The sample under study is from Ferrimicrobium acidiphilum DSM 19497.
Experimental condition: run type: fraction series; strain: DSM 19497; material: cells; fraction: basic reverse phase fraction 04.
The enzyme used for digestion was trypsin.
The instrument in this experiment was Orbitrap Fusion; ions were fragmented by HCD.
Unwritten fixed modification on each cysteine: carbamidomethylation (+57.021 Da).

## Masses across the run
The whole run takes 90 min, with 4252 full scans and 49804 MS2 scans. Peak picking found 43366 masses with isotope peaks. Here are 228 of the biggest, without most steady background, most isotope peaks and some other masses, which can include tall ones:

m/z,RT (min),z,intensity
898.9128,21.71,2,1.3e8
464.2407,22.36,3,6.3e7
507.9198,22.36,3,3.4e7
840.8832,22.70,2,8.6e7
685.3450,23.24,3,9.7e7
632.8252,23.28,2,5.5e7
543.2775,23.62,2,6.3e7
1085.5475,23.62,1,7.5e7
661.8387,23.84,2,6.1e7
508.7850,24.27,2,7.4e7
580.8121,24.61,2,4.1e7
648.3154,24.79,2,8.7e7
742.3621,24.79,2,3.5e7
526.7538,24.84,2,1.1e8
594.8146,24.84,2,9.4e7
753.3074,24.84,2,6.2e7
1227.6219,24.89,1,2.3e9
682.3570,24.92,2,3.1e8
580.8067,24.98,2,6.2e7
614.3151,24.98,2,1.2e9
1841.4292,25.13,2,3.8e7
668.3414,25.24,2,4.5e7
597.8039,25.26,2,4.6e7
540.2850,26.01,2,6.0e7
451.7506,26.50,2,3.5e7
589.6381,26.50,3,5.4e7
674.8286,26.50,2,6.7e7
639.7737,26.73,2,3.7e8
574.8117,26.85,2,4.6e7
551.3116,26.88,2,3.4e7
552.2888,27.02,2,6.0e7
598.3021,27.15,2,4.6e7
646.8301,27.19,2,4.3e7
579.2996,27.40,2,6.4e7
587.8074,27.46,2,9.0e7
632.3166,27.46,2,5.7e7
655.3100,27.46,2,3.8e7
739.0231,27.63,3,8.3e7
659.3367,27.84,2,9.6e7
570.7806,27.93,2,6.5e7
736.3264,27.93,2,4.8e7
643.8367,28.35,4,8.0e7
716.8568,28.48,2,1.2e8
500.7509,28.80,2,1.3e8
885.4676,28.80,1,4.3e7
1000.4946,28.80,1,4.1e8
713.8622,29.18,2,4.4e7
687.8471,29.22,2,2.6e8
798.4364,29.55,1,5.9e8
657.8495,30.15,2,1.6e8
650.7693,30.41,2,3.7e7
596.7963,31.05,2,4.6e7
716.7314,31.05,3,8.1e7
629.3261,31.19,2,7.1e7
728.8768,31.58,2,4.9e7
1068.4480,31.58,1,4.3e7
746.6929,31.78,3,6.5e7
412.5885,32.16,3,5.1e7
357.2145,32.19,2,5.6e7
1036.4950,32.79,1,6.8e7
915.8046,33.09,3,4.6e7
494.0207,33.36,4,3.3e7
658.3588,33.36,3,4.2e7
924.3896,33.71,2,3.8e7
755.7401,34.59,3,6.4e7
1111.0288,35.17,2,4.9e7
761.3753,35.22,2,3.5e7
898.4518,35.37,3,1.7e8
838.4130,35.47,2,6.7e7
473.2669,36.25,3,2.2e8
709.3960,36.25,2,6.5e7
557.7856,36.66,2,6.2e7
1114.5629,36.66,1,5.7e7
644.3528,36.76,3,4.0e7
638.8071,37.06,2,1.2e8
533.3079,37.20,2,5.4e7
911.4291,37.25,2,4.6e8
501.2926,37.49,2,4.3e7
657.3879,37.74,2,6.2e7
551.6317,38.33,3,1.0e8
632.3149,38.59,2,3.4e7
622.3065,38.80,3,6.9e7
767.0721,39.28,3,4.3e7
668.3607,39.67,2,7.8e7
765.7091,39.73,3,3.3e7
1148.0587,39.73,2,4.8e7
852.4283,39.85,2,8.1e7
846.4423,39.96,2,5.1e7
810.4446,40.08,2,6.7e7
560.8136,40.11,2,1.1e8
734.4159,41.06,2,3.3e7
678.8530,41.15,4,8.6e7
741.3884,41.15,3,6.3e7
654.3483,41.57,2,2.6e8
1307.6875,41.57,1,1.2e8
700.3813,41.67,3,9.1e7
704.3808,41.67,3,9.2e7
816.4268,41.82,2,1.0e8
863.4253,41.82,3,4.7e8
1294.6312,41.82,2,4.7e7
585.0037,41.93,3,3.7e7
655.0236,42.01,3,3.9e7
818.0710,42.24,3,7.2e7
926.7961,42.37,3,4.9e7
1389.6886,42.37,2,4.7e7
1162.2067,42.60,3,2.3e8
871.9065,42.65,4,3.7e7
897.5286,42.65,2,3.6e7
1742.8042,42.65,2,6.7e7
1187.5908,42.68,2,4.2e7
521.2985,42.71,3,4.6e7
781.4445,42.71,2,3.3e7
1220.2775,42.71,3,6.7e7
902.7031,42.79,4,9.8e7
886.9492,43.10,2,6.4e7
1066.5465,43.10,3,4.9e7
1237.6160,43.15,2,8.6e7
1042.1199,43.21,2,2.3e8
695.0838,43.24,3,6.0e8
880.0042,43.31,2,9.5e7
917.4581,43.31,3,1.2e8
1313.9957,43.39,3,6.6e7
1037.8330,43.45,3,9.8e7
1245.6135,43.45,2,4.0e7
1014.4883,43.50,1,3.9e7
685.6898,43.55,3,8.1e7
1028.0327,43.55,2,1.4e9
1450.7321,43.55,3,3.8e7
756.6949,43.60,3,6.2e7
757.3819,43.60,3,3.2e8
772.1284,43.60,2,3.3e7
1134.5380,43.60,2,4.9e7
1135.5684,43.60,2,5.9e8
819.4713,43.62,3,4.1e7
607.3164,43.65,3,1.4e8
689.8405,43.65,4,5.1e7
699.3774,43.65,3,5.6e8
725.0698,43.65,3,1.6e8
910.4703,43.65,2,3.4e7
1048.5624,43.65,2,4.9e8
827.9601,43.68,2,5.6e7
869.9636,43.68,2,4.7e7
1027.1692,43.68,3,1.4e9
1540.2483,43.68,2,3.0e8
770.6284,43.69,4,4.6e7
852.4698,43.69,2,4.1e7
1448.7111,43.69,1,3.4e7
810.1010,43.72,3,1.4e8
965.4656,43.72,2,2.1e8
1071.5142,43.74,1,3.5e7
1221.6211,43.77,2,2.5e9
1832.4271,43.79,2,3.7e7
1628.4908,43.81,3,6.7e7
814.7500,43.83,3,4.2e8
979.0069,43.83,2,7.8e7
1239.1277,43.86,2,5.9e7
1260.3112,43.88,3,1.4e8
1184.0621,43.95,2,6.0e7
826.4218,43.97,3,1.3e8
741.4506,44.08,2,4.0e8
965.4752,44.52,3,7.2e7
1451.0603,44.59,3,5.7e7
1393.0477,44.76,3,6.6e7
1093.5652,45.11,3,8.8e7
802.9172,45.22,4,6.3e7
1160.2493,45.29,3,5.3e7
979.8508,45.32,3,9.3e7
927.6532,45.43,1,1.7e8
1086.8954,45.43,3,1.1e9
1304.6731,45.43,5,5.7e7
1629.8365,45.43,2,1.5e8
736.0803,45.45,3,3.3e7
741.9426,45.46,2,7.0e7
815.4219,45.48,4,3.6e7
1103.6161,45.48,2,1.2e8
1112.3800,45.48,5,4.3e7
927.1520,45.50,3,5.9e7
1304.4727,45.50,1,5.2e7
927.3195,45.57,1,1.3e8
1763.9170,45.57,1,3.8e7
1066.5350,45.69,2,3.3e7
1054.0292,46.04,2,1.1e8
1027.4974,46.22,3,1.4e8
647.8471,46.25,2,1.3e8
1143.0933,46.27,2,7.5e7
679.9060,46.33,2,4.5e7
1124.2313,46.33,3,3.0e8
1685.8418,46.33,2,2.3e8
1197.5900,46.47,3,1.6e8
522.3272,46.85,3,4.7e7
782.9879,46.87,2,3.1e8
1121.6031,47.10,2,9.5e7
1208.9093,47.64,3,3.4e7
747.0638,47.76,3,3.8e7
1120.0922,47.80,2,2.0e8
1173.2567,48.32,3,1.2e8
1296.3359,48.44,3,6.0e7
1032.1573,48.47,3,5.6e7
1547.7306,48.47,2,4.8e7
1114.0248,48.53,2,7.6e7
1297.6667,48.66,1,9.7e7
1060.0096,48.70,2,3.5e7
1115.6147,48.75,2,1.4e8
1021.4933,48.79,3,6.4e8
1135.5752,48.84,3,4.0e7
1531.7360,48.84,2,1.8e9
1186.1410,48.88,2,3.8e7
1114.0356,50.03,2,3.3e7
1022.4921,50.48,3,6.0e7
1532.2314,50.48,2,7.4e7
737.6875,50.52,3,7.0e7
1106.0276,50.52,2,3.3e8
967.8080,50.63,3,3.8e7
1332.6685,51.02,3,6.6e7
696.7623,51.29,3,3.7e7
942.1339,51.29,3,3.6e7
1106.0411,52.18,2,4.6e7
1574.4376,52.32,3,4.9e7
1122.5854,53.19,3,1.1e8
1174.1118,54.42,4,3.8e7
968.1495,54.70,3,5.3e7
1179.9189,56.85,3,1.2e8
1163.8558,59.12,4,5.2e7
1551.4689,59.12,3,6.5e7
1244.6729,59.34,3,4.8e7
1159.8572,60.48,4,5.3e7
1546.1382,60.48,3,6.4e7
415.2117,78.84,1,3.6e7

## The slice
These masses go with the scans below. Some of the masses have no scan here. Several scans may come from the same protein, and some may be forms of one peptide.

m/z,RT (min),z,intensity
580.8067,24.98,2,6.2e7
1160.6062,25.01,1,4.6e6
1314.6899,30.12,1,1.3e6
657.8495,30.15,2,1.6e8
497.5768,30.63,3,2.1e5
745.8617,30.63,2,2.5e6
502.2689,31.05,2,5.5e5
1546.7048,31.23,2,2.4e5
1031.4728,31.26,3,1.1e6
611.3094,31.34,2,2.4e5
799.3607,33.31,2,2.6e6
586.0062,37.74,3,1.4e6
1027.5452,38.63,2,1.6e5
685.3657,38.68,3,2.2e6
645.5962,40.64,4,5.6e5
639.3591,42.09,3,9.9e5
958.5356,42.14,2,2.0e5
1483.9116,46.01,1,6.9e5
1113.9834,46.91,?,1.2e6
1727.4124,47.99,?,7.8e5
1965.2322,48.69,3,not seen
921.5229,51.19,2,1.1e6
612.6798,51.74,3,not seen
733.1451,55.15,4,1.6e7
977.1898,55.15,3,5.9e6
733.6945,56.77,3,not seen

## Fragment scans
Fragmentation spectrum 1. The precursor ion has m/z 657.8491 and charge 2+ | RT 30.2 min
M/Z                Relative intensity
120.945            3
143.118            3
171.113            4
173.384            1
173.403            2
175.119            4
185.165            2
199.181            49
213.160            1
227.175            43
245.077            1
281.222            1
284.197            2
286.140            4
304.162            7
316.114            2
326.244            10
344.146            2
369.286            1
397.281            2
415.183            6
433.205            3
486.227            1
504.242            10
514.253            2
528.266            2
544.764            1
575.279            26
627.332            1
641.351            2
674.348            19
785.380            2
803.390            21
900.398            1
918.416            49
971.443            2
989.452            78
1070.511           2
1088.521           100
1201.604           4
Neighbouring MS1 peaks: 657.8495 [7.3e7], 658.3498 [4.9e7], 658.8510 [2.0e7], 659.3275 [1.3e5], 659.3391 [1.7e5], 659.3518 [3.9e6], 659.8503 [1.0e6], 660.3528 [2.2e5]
Peak annotations: 175.119 -> y1 | 304.162 -> y2 | 433.205 -> y3 | 504.242 -> y4 | 575.279 -> y5 | 674.348 -> y6 | 803.390 -> y7 | 918.416 -> y8 | 989.452 -> y9 | 1088.521 -> y10 | 544.764 -> y10 2+ | 1201.604 -> y11 | 227.175 -> b2 | 326.244 -> b3 | 397.281 -> b4 | 641.351 -> b6 | 486.227 -> y4-H2O | 785.380 -> y7-H2O | 971.443 -> y9-H2O | 1070.511 -> y10-H2O | 199.181 -> a2 | 369.286 -> a4 | 143.118 -> internal VA-CO | 171.113 -> internal VA | 185.165 -> internal IV-CO | 213.160 -> internal IV | 245.077 -> internal DE | 284.197 -> internal IVA | 286.140 -> internal VAD | 316.114 -> internal ADE | 344.146 -> internal DEV | 415.183 -> internal VADE
ID: LIVADEVAAEER [very high, 99%]

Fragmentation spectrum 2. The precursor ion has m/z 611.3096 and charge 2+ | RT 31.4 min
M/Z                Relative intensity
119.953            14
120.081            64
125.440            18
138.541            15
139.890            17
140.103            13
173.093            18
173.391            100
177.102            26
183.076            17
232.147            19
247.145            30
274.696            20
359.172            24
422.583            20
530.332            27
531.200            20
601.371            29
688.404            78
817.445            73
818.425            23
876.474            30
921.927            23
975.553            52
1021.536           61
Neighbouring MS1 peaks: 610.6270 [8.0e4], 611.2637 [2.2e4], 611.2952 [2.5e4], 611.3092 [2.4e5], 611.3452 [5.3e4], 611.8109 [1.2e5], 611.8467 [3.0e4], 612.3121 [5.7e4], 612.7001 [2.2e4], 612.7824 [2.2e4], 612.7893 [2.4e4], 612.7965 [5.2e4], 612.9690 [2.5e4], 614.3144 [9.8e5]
Peak annotations: 530.332 -> y4 | 601.371 -> y5 | 688.404 -> y6 | 817.445 -> y7 | 1021.536 -> y9 | 183.076 -> b2-H2O | 173.093 -> a2 | 120.081 -> F immonium
ID: EAGFESAIIQ(deam)R [high, 95%]

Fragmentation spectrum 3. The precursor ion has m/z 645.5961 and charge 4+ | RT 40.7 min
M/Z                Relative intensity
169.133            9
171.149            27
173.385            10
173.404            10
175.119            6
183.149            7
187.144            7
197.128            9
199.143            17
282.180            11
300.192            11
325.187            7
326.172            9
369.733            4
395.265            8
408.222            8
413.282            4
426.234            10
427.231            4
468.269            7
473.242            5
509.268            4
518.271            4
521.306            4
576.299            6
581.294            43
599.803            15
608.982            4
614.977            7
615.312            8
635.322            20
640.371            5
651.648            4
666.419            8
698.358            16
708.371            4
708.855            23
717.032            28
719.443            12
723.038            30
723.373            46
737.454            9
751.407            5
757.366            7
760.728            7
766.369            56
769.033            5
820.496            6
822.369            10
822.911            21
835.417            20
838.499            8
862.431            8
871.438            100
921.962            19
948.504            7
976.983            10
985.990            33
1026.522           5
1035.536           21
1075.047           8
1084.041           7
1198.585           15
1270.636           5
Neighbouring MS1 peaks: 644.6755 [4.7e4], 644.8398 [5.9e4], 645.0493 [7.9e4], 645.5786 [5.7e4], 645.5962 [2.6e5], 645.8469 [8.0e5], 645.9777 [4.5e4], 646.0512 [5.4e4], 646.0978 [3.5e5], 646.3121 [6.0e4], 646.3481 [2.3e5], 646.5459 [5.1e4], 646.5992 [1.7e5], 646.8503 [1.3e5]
Peak annotations: 175.119 -> y1 | 468.269 -> y4 | 698.358 -> y6 | 835.417 -> y7 | 948.504 -> y8 | 1035.536 -> y9 | 518.271 -> y9 2+ | 599.803 -> y10 2+ | 635.322 -> y11 2+ | 708.855 -> y12 2+ | 766.369 -> y13 2+ | 822.911 -> y14 2+ | 871.438 -> y15 2+ | 581.294 -> y15 3+ | 921.962 -> y16 2+ | 614.977 -> y16 3+ | 985.990 -> y18 2+ | 723.038 -> y20 3+ | 760.728 -> y21 3+ | 199.143 -> b2 | 300.192 -> b3 | 666.419 -> b7 | 737.454 -> b8 | 838.499 -> b9 | 509.268 -> y9-H2O 2+ | 757.366 -> y13-H2O 2+ | 862.431 -> y15-H2O 2+ | 976.983 -> y18-H2O 2+ | 1026.522 -> y19-H2O 2+ | 1075.047 -> y20-H2O 2+ | 282.180 -> b3-H2O | 395.265 -> b4-H2O | 719.443 -> b8-H2O | 820.496 -> b9-H2O | 171.149 -> a2 | 169.133 -> internal PV-CO | 197.128 -> internal PV | 325.187 -> internal PVGA | 326.172 -> internal PLD | 426.234 -> internal PVGAT | 473.242 -> internal PLDF | 615.312 -> y16 3+ 13C | 723.373 -> y20 3+ 13C
ID: VVTLPVGATPLDFAYSIHTEVGHR [very high, 99%]

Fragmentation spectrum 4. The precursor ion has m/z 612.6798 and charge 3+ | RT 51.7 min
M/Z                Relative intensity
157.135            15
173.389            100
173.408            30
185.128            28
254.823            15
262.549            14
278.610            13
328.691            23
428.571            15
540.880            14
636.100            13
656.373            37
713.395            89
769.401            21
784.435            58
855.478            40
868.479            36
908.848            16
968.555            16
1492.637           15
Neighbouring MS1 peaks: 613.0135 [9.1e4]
Peak annotations: 656.373 -> y6 | 328.691 -> y6 2+ | 713.395 -> y7 | 784.435 -> y8 | 968.555 -> y10 | 185.128 -> b2 | 868.479 -> b9 | 157.135 -> a2
ID: ALAEAIEAVLAAGPAALER [high, 90%]

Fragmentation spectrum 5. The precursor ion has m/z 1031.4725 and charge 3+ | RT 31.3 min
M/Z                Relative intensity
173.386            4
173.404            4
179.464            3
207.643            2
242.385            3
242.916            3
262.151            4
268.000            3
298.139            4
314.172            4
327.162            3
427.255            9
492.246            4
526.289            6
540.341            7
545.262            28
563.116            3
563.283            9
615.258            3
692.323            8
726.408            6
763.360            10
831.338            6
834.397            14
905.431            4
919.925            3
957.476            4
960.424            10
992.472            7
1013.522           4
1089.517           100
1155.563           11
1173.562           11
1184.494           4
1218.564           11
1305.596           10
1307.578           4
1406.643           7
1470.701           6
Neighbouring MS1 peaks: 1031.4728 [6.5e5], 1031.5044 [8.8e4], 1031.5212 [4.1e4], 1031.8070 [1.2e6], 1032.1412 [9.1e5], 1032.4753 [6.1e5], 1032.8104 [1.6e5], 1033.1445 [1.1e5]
Peak annotations: 262.151 -> y2 | 492.246 -> y4 | 563.283 -> y5 | 692.323 -> y6 | 763.360 -> y7 | 834.397 -> y8 | 905.431 -> y9 | 992.472 -> y10 | 1089.517 -> y11 | 545.262 -> y11 2+ | 1218.564 -> y12 | 1305.596 -> y13 | 1406.643 -> y14 | 960.424 -> y19 2+ | 314.172 -> b3 | 427.255 -> b4 | 540.341 -> b5 | 726.408 -> b7 | 1173.562 -> b12 | 1470.701 -> b15 | 1155.563 -> b12-H2O | 298.139 -> internal EPA
ID: LAELIGQ(deam)SGSSEPAESETSEPSAAAEATESR [high, 95%]

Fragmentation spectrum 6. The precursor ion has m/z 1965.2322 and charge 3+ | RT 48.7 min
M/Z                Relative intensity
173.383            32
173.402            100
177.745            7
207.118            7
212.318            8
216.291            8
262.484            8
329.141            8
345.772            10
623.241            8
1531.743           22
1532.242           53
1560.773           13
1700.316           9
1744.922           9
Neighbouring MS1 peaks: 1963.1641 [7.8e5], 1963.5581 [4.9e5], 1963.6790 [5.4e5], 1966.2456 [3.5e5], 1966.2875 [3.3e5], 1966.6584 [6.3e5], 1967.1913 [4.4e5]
Peak annotations: none made
ID: unknown

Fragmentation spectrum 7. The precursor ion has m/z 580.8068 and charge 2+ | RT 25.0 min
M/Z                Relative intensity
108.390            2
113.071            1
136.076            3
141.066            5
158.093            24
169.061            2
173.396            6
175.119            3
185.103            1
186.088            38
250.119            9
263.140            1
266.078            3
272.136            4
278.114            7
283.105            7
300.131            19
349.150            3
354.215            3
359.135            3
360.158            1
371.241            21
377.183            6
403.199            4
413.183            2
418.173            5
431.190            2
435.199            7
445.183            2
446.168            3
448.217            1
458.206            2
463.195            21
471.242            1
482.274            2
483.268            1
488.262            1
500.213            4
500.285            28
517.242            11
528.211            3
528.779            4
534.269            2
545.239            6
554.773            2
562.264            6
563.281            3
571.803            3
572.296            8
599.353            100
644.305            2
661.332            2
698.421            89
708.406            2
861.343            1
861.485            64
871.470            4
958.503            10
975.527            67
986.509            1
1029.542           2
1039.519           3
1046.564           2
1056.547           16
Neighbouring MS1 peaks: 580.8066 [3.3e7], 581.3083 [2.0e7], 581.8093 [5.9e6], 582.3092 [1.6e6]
Peak annotations: 175.119 -> y1 | 371.241 -> y3 | 500.285 -> y4 | 599.353 -> y5 | 698.421 -> y6 | 861.485 -> y7 | 975.527 -> y8 | 1046.564 -> y9 | 186.088 -> b2 | 300.131 -> b3 | 463.195 -> b4 | 562.264 -> b5 | 661.332 -> b6 | 354.215 -> y3-NH3 | 482.274 -> y4-H2O | 958.503 -> y8-NH3 | 1029.542 -> y9-NH3 | 169.061 -> b2-NH3 | 283.105 -> b3-NH3 | 445.183 -> b4-H2O | 446.168 -> b4-NH3 | 545.239 -> b5-NH3 | 644.305 -> b6-NH3 | 158.093 -> a2 | 272.136 -> a3 | 435.199 -> a4 | 534.269 -> a5 | 571.803 -> parent-H2O 2+ | 572.296 -> parent-NH3 2+ | 250.119 -> internal NY-CO | 263.140 -> internal YV | 278.114 -> internal NY | 349.150 -> internal ANY | 377.183 -> internal NYV | 448.217 -> internal ANYV | 136.076 -> Y immonium
ID: NANYVVEPVR [very high, 99%]

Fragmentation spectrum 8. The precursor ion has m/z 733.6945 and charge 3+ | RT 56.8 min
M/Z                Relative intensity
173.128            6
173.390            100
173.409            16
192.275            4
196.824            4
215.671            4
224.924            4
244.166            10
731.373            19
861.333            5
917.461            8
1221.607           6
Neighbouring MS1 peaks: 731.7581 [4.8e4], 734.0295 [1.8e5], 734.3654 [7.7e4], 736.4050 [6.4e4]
Peak annotations: 244.166 -> y2 | 731.373 -> y7 | 917.461 -> y9 | 173.128 -> a2
ID: SIEDLFEFGLMSVGAFPDPK [low, 60%]

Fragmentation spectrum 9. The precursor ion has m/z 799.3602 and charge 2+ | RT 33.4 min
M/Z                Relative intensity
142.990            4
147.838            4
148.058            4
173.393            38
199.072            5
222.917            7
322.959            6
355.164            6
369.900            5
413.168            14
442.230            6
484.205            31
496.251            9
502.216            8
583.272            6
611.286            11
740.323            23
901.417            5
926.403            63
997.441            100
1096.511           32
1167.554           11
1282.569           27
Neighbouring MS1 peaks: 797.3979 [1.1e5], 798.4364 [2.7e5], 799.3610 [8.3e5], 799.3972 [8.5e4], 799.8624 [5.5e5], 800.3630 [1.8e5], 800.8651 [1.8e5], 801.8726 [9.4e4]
Peak annotations: 496.251 -> y4 | 611.286 -> y5 | 740.323 -> y6 | 926.403 -> y7 | 997.441 -> y8 | 1096.511 -> y9 | 1167.554 -> y10 | 1282.569 -> y11 | 502.216 -> b5 | 199.072 -> b2-H2O | 413.168 -> b4-H2O | 484.205 -> b5-H2O | 583.272 -> b6-H2O
ID: ESVDAVAWEDYGTR [very high, 99%]

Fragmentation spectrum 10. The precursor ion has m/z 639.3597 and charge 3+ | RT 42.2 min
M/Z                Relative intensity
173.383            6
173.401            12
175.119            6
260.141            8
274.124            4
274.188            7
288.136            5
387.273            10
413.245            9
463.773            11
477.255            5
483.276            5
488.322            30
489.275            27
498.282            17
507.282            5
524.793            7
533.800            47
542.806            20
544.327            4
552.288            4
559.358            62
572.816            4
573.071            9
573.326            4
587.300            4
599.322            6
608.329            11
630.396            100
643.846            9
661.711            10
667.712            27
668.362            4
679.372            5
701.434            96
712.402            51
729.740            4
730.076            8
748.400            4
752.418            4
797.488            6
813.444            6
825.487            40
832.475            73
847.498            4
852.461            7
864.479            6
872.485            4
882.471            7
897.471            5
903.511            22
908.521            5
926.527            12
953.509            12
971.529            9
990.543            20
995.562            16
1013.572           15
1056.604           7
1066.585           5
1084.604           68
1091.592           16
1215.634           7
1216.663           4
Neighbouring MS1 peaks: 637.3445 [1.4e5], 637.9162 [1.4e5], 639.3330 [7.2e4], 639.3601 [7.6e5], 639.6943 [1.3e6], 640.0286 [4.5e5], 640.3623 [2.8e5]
Peak annotations: 175.119 -> y1 | 274.188 -> y2 | 387.273 -> y3 | 488.322 -> y4 | 559.358 -> y5 | 630.396 -> y6 | 701.434 -> y7 | 832.475 -> y8 | 903.511 -> y9 | 990.543 -> y10 | 1091.592 -> y11 | 599.322 -> b5 | 712.402 -> b6 | 825.487 -> b7 | 413.245 -> b7 2+ | 926.527 -> b8 | 463.773 -> b8 2+ | 1013.572 -> b9 | 507.282 -> b9 2+ | 1084.604 -> b10 | 542.806 -> b10 2+ | 1215.634 -> b11 | 608.329 -> b11 2+ | 643.846 -> b12 2+ | 679.372 -> b13 2+ | 908.521 -> b8-H2O | 995.562 -> b9-H2O | 498.282 -> b9-H2O 2+ | 1066.585 -> b10-H2O | 533.800 -> b10-H2O 2+ | 813.444 -> b16-NH3 2+ | 797.488 -> a7 | 1056.604 -> a10 | 274.124 -> internal AMA
ID: AIREEIITSAMAAATLVR [very high, 99%]

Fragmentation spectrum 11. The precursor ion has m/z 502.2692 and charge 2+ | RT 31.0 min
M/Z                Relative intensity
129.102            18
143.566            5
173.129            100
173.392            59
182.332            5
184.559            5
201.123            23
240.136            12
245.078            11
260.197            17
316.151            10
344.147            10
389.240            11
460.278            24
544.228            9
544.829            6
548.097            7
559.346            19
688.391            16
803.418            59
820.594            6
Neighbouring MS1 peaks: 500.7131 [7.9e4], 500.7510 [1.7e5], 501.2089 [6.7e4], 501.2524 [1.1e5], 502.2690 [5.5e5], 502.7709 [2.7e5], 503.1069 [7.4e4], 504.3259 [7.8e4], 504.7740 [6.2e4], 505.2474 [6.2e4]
Peak annotations: 260.197 -> y2 | 389.240 -> y3 | 460.278 -> y4 | 559.346 -> y5 | 688.391 -> y6 | 803.418 -> y7 | 201.123 -> b2 | 316.151 -> b3 | 173.129 -> a2 | 245.078 -> internal DE | 344.147 -> internal DEV
ID: SLDEVAEKL [very high, 99%]

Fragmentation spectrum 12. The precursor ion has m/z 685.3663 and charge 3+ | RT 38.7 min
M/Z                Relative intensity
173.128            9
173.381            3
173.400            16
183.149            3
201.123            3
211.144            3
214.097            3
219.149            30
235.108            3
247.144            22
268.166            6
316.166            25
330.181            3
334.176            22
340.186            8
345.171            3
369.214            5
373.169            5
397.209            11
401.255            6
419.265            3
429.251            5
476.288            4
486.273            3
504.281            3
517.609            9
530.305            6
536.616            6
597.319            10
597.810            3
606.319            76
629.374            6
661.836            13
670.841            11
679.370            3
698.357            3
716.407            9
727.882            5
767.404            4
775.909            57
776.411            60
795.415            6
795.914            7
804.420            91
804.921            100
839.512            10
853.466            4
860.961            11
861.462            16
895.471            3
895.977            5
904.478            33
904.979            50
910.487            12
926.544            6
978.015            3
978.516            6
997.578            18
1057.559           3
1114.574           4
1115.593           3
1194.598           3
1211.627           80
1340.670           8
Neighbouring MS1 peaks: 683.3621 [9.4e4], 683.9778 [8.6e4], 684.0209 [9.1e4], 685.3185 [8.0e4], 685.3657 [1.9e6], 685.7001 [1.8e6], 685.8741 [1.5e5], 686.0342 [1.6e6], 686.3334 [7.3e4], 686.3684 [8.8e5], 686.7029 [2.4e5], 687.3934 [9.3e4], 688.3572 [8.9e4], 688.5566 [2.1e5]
Peak annotations: 530.305 -> y5 | 629.374 -> y6 | 716.407 -> y7 | 853.466 -> y8 | 910.487 -> y9 | 1057.559 -> y10 | 1114.574 -> y11 | 1211.627 -> y12 | 606.319 -> y12 2+ | 1340.670 -> y13 | 670.841 -> y13 2+ | 775.909 -> y15 2+ | 804.420 -> y16 2+ | 860.961 -> y17 2+ | 904.478 -> y18 2+ | 978.015 -> y19 2+ | 247.144 -> b2 | 334.176 -> b3 | 504.281 -> b5 | 1194.598 -> y12-NH3 | 597.319 -> y12-H2O 2+ | 597.810 -> y12-NH3 2+ | 661.836 -> y13-H2O 2+ | 795.415 -> y16-H2O 2+ | 895.471 -> y18-H2O 2+ | 316.166 -> b3-H2O | 429.251 -> b4-H2O | 486.273 -> b5-H2O | 219.149 -> a2 | 476.288 -> a5 | 173.128 -> internal SI-CO | 183.149 -> internal PL-CO | 201.123 -> internal SI | 211.144 -> internal PL | 235.108 -> internal FS | 268.166 -> internal IGP | 340.186 -> internal PLE | 397.209 -> internal GPLE | 776.411 -> y15 2+ 13C | 795.914 -> y16-H2O 2+ 13C | 804.921 -> y16 2+ 13C | 861.462 -> y17 2+ 13C | 895.977 -> y18-H2O 2+ 13C | 904.979 -> y18 2+ 13C | 978.516 -> y19 2+ 13C
ID: VFSIGPLEPGFGHSVGNALR [very high, 99%]

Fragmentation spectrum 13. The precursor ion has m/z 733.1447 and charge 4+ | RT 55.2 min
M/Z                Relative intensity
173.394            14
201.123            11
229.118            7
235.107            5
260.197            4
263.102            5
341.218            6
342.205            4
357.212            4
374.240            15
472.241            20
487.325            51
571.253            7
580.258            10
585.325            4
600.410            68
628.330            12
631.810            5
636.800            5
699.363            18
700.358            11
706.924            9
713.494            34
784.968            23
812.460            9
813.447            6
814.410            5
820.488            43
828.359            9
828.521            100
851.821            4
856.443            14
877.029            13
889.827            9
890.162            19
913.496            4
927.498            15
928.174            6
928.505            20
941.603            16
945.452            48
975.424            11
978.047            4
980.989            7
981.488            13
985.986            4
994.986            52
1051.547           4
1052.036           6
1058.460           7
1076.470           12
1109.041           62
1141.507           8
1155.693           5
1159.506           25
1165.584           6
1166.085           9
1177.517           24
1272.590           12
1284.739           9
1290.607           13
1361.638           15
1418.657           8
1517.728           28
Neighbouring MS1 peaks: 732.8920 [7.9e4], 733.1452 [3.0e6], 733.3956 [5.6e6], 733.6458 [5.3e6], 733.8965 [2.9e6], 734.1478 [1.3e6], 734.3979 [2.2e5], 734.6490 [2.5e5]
Peak annotations: 260.197 -> y2 | 374.240 -> y3 | 487.325 -> y4 | 600.410 -> y5 | 713.494 -> y6 | 828.521 -> y7 | 941.603 -> y8 | 1155.693 -> y10 | 1284.739 -> y11 | 706.924 -> y12 2+ | 784.968 -> y14 2+ | 820.488 -> y15 2+ | 877.029 -> y16 2+ | 889.827 -> y24 3+ | 928.174 -> y25 3+ | 263.102 -> b2 | 828.359 -> b7 | 975.424 -> b8 | 1076.470 -> b9 | 1177.517 -> b10 | 1290.607 -> b11 | 1361.638 -> b12 | 1418.657 -> b13 | 1517.728 -> b14 | 945.452 -> b17 2+ | 994.986 -> b18 2+ | 1109.041 -> b20 2+ | 1165.584 -> b21 2+ | 357.212 -> y3-NH3 | 1058.460 -> b9-H2O | 1159.506 -> b10-H2O | 580.258 -> b10-H2O 2+ | 1272.590 -> b11-H2O | 636.800 -> b11-H2O 2+ | 814.410 -> b15-H2O 2+ | 985.986 -> b18-H2O 2+ | 235.107 -> a2 | 201.123 -> internal ID-CO | 229.118 -> internal ID | 341.218 -> internal ILN | 342.205 -> internal IDI | 472.241 -> internal VKED | 890.162 -> y24 3+ 13C | 1166.085 -> b21 2+ 13C
ID: FDDALHEFTTIAGVKEDVIDIILNLK [very high, 99%]

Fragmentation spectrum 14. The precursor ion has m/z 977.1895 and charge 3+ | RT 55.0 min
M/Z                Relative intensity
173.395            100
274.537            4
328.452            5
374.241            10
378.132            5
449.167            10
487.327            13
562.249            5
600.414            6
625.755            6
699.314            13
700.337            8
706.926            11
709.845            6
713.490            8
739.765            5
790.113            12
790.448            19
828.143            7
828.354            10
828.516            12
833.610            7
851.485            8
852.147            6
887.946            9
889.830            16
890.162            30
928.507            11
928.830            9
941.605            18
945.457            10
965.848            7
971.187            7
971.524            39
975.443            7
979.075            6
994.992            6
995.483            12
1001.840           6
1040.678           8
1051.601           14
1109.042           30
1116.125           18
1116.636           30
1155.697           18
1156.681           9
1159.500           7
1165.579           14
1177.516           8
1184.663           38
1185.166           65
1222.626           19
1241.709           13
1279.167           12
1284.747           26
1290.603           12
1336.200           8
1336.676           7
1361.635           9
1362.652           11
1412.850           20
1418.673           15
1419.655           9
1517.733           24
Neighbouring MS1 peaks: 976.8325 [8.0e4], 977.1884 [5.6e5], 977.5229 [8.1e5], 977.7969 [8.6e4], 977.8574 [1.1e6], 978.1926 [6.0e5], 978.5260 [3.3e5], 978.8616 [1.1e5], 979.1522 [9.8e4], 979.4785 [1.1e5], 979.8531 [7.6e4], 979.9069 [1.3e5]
Same neutral mass as scan 13, in a different charge state and at about the same time. The peaks in common include scan 13's y5, y6, y7, y8, y10, y11, y12 2+ and y24 3+.
Peak annotations: 374.241 -> y3 | 487.327 -> y4 | 600.414 -> y5 | 713.490 -> y6 | 828.516 -> y7 | 941.605 -> y8 | 1040.678 -> y9 | 1155.697 -> y10 | 1284.747 -> y11 | 1412.850 -> y12 | 706.926 -> y12 2+ | 1051.601 -> y19 2+ | 1116.125 -> y20 2+ | 1184.663 -> y21 2+ | 851.485 -> y23 3+ | 889.830 -> y24 3+ | 378.132 -> b3 | 449.167 -> b4 | 562.249 -> b5 | 699.314 -> b6 | 828.354 -> b7 | 1177.516 -> b10 | 1290.603 -> b11 | 1361.635 -> b12 | 1418.673 -> b13 | 709.845 -> b13 2+ | 1517.733 -> b14 | 887.946 -> b16 2+ | 945.457 -> b17 2+ | 994.992 -> b18 2+ | 1109.042 -> b20 2+ | 1165.579 -> b21 2+ | 1159.500 -> b10-H2O | 971.187 -> parent-H2O 3+ | 971.524 -> parent-NH3 3+ | 890.162 -> y24 3+ 13C | 1116.636 -> y20 2+ 13C | 1185.166 -> y21 2+ 13C
ID: FDDALHEFTTIAGVKEDVIDIILNLK [very high, 99%]

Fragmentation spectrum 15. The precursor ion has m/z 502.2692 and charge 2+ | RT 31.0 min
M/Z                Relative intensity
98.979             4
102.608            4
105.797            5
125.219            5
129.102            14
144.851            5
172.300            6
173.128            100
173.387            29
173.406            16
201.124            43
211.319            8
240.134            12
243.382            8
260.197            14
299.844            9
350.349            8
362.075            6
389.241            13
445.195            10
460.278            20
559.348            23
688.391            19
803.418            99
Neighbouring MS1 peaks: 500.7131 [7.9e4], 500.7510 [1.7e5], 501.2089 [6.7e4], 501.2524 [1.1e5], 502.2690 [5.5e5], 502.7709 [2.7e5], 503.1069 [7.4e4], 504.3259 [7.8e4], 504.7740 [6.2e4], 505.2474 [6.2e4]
Same precursor as scan 11 and at about the same time. The peaks in common include that scan's b2, y2, y3, y4, y5, y6 and y7.
Peak annotations: 260.197 -> y2 | 389.241 -> y3 | 460.278 -> y4 | 559.348 -> y5 | 688.391 -> y6 | 803.418 -> y7 | 201.124 -> b2 | 445.195 -> b4 | 173.128 -> a2
ID: SLDEVAEKL [very high, 99%]

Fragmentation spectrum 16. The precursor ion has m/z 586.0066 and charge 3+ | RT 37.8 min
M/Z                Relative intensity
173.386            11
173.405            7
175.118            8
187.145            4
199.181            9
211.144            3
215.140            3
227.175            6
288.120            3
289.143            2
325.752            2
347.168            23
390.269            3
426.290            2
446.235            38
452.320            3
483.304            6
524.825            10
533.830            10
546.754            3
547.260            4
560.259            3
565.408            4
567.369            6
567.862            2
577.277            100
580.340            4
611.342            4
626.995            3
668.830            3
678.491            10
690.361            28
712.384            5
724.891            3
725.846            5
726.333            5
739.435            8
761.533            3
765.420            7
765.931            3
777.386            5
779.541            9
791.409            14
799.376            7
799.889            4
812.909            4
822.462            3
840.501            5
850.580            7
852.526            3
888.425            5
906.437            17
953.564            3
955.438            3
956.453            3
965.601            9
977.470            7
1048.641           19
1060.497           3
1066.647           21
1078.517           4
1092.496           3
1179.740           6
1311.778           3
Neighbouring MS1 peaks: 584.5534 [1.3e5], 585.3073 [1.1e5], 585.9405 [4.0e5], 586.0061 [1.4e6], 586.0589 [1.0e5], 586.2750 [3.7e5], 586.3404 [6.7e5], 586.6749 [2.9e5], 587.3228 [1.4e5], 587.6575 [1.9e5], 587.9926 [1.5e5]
Peak annotations: 175.118 -> y1 | 347.168 -> y3 | 446.235 -> y4 | 577.277 -> y5 | 289.143 -> y5 2+ | 690.361 -> y6 | 791.409 -> y7 | 906.437 -> y8 | 977.470 -> y9 | 1078.517 -> y10 | 765.420 -> y14 2+ | 227.175 -> b2 | 452.320 -> b4 | 565.408 -> b5 | 678.491 -> b6 | 779.541 -> b7 | 390.269 -> b7 2+ | 850.580 -> b8 | 965.601 -> b9 | 483.304 -> b9 2+ | 1066.647 -> b10 | 533.830 -> b10 2+ | 1179.740 -> b11 | 888.425 -> y8-H2O | 1060.497 -> y10-H2O | 761.533 -> b7-H2O | 1048.641 -> b10-H2O | 524.825 -> b10-H2O 2+ | 199.181 -> a2 | 187.145 -> internal LT-CO | 211.144 -> internal PL | 215.140 -> internal LT | 288.120 -> internal TAD | 611.342 -> internal PLLTAD
ID: LLKPLLTADTIMVGDR [very high, 99%]

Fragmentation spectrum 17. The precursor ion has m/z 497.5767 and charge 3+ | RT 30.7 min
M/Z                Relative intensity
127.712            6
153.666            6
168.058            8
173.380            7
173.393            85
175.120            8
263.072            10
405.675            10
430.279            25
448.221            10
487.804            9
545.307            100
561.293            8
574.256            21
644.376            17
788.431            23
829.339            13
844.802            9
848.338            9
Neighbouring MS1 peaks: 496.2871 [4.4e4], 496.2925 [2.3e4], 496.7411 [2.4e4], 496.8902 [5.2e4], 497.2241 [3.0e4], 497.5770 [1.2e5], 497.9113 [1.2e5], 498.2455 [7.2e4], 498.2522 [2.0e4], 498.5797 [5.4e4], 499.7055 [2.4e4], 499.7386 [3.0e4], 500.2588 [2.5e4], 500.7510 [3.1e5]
Peak annotations: 175.120 -> y1 | 430.279 -> y4 | 545.307 -> y5 | 644.376 -> y6 | 788.431 -> y8 | 263.072 -> b2 | 574.256 -> b5 | 829.339 -> b8-H2O
ID: M(ox)DTPIEGSVDAIAR [very high, 99%]

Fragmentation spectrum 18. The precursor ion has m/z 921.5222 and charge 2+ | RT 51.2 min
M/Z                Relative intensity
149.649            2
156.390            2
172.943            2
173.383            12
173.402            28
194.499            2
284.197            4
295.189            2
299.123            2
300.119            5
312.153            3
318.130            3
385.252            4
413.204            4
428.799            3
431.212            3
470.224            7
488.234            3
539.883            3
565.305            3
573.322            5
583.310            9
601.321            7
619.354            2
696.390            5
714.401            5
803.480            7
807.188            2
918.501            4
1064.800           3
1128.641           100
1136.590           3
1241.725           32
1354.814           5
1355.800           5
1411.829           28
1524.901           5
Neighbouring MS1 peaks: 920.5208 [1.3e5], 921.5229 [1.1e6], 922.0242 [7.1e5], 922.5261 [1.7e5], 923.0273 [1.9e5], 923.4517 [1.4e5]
Peak annotations: 385.252 -> y3 | 619.354 -> y5 | 803.480 -> y7 | 918.501 -> y8 | 1128.641 -> y10 | 1241.725 -> y11 | 1354.814 -> y12 | 1411.829 -> y13 | 1524.901 -> y14 | 318.130 -> b3 | 431.212 -> b4 | 488.234 -> b5 | 601.321 -> b6 | 714.401 -> b7 | 300.119 -> b3-H2O | 413.204 -> b4-H2O | 470.224 -> b5-H2O | 583.310 -> b6-H2O | 696.390 -> b7-H2O | 573.322 -> a6 | 284.197 -> internal IGI
ID: TN(deam)TIGIIPIDAIFSPIR [high, 95%]

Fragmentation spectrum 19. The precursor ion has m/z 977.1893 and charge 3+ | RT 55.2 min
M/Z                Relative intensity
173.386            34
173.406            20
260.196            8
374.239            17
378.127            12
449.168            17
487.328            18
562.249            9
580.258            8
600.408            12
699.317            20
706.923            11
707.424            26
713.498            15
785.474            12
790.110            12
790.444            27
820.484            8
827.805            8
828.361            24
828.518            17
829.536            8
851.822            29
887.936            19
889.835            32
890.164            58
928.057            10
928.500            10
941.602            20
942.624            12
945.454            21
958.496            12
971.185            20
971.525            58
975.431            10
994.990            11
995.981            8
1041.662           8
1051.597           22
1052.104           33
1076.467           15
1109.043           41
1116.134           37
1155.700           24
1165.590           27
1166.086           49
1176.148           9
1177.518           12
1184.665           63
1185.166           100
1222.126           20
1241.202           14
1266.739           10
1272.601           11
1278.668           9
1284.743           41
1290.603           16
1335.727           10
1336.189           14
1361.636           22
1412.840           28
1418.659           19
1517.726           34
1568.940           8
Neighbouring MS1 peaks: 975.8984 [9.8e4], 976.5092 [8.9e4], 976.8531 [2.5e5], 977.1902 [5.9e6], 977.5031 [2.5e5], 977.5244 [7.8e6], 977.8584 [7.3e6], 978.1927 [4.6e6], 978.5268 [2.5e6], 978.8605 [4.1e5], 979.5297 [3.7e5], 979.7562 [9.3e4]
The same precursor as scan 14 and at about the same time. The peaks in common include that scan's y8, y10, y11, y12, y12 2+, y19 2+, y20 2+ and y21 2+.
Peak annotations: 260.196 -> y2 | 374.239 -> y3 | 487.328 -> y4 | 600.408 -> y5 | 713.498 -> y6 | 828.518 -> y7 | 941.602 -> y8 | 1155.700 -> y10 | 1284.743 -> y11 | 1412.840 -> y12 | 706.923 -> y12 2+ | 1568.940 -> y14 | 820.484 -> y15 2+ | 1051.597 -> y19 2+ | 1116.134 -> y20 2+ | 1184.665 -> y21 2+ | 1241.202 -> y22 2+ | 378.127 -> b3 | 449.168 -> b4 | 562.249 -> b5 | 699.317 -> b6 | 828.361 -> b7 | 975.431 -> b8 | 1076.467 -> b9 | 1177.518 -> b10 | 1290.603 -> b11 | 1361.636 -> b12 | 1418.659 -> b13 | 1517.726 -> b14 | 887.936 -> b16 2+ | 945.454 -> b17 2+ | 994.990 -> b18 2+ | 1109.043 -> b20 2+ | 1165.590 -> b21 2+ | 1222.126 -> b22 2+ | 1278.668 -> b23 2+ | 1266.739 -> y11-H2O | 1176.148 -> y21-NH3 2+ | 580.258 -> b10-H2O 2+ | 1272.601 -> b11-H2O | 971.185 -> parent-H2O 3+ | 971.525 -> parent-NH3 3+ | 1052.104 -> y19 2+ 13C | 1166.086 -> b21 2+ 13C | 1185.166 -> y21 2+ 13C
ID: FDDALHEFTTIAGVKEDVIDIILNLK [very high, 99%]

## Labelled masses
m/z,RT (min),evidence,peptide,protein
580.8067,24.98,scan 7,NANYVVEPVR,rpoA
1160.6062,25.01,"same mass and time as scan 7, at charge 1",NANYVVEPVR,rpoA
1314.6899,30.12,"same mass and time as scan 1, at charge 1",LIVADEVAAEER,rpoA
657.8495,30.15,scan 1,LIVADEVAAEER,rpoA
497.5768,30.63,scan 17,M(ox)DTPIEGSVDAIAR,yutF
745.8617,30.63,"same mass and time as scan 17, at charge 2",M(ox)DTPIEGSVDAIAR,yutF
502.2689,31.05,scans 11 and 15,SLDEVAEKL,rpoA
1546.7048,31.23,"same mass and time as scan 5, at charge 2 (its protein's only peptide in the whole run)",LAELIGQ(deam)SGSSEPAESETSEPSAAAEATESR,Carbon monoxide dehydrogenase subunit G (CoxG) (A0A0D8FX17) (rests on one peptide)
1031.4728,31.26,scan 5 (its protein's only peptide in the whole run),LAELIGQ(deam)SGSSEPAESETSEPSAAAEATESR,Carbon monoxide dehydrogenase subunit G (CoxG) (A0A0D8FX17) (rests on one peptide)
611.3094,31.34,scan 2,EAGFESAIIQ(deam)R,hisH
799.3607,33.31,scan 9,ESVDAVAWEDYGTR,hisH
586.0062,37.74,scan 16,LLKPLLTADTIMVGDR,yutF
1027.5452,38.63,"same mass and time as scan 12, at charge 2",VFSIGPLEPGFGHSVGNALR,rpoA
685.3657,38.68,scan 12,VFSIGPLEPGFGHSVGNALR,rpoA
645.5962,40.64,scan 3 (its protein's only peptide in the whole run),VVTLPVGATPLDFAYSIHTEVGHR,relA (rests on one peptide)
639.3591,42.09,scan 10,AIREEIITSAMAAATLVR,yutF
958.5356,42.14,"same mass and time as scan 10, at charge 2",AIREEIITSAMAAATLVR,yutF
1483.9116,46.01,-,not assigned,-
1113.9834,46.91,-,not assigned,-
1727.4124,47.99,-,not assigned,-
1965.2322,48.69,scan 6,not assigned,-
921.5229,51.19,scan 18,TN(deam)TIGIIPIDAIFSPIR,rpoA
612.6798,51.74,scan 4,ALAEAIEAVLAAGPAALER,mshA3
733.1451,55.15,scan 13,FDDALHEFTTIAGVKEDVIDIILNLK,rpoA
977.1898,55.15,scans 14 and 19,FDDALHEFTTIAGVKEDVIDIILNLK,rpoA
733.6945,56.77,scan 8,SIEDLFEFGLMSVGAFPDPK (uncertain),"mshA3, if the peptide is right"

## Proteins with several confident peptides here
- Scans 1, 7, 11, 12, 13, 14, 15, 18 and 19: 6 peptides of DNA-directed RNA polymerase subunit alpha (rpoA, A0A0D8FWV2). These scans cover residues 21-40, 57-82, 156-182, 232-243 and 293-301 of its 312 residues.
- Scans 2 and 9: 2 peptides of Imidazole glycerol phosphate synthase subunit HisH (hisH, A0A0D8FUL6). These scans cover residues 59-69 and 151-164 of its 203 residues.
- Scans 10, 16 and 17: 3 peptides of Putative hydrolase YutF (yutF, A0A0D8FXI2). These scans cover residues 14-27, 60-77 and 189-204 of its 252 residues.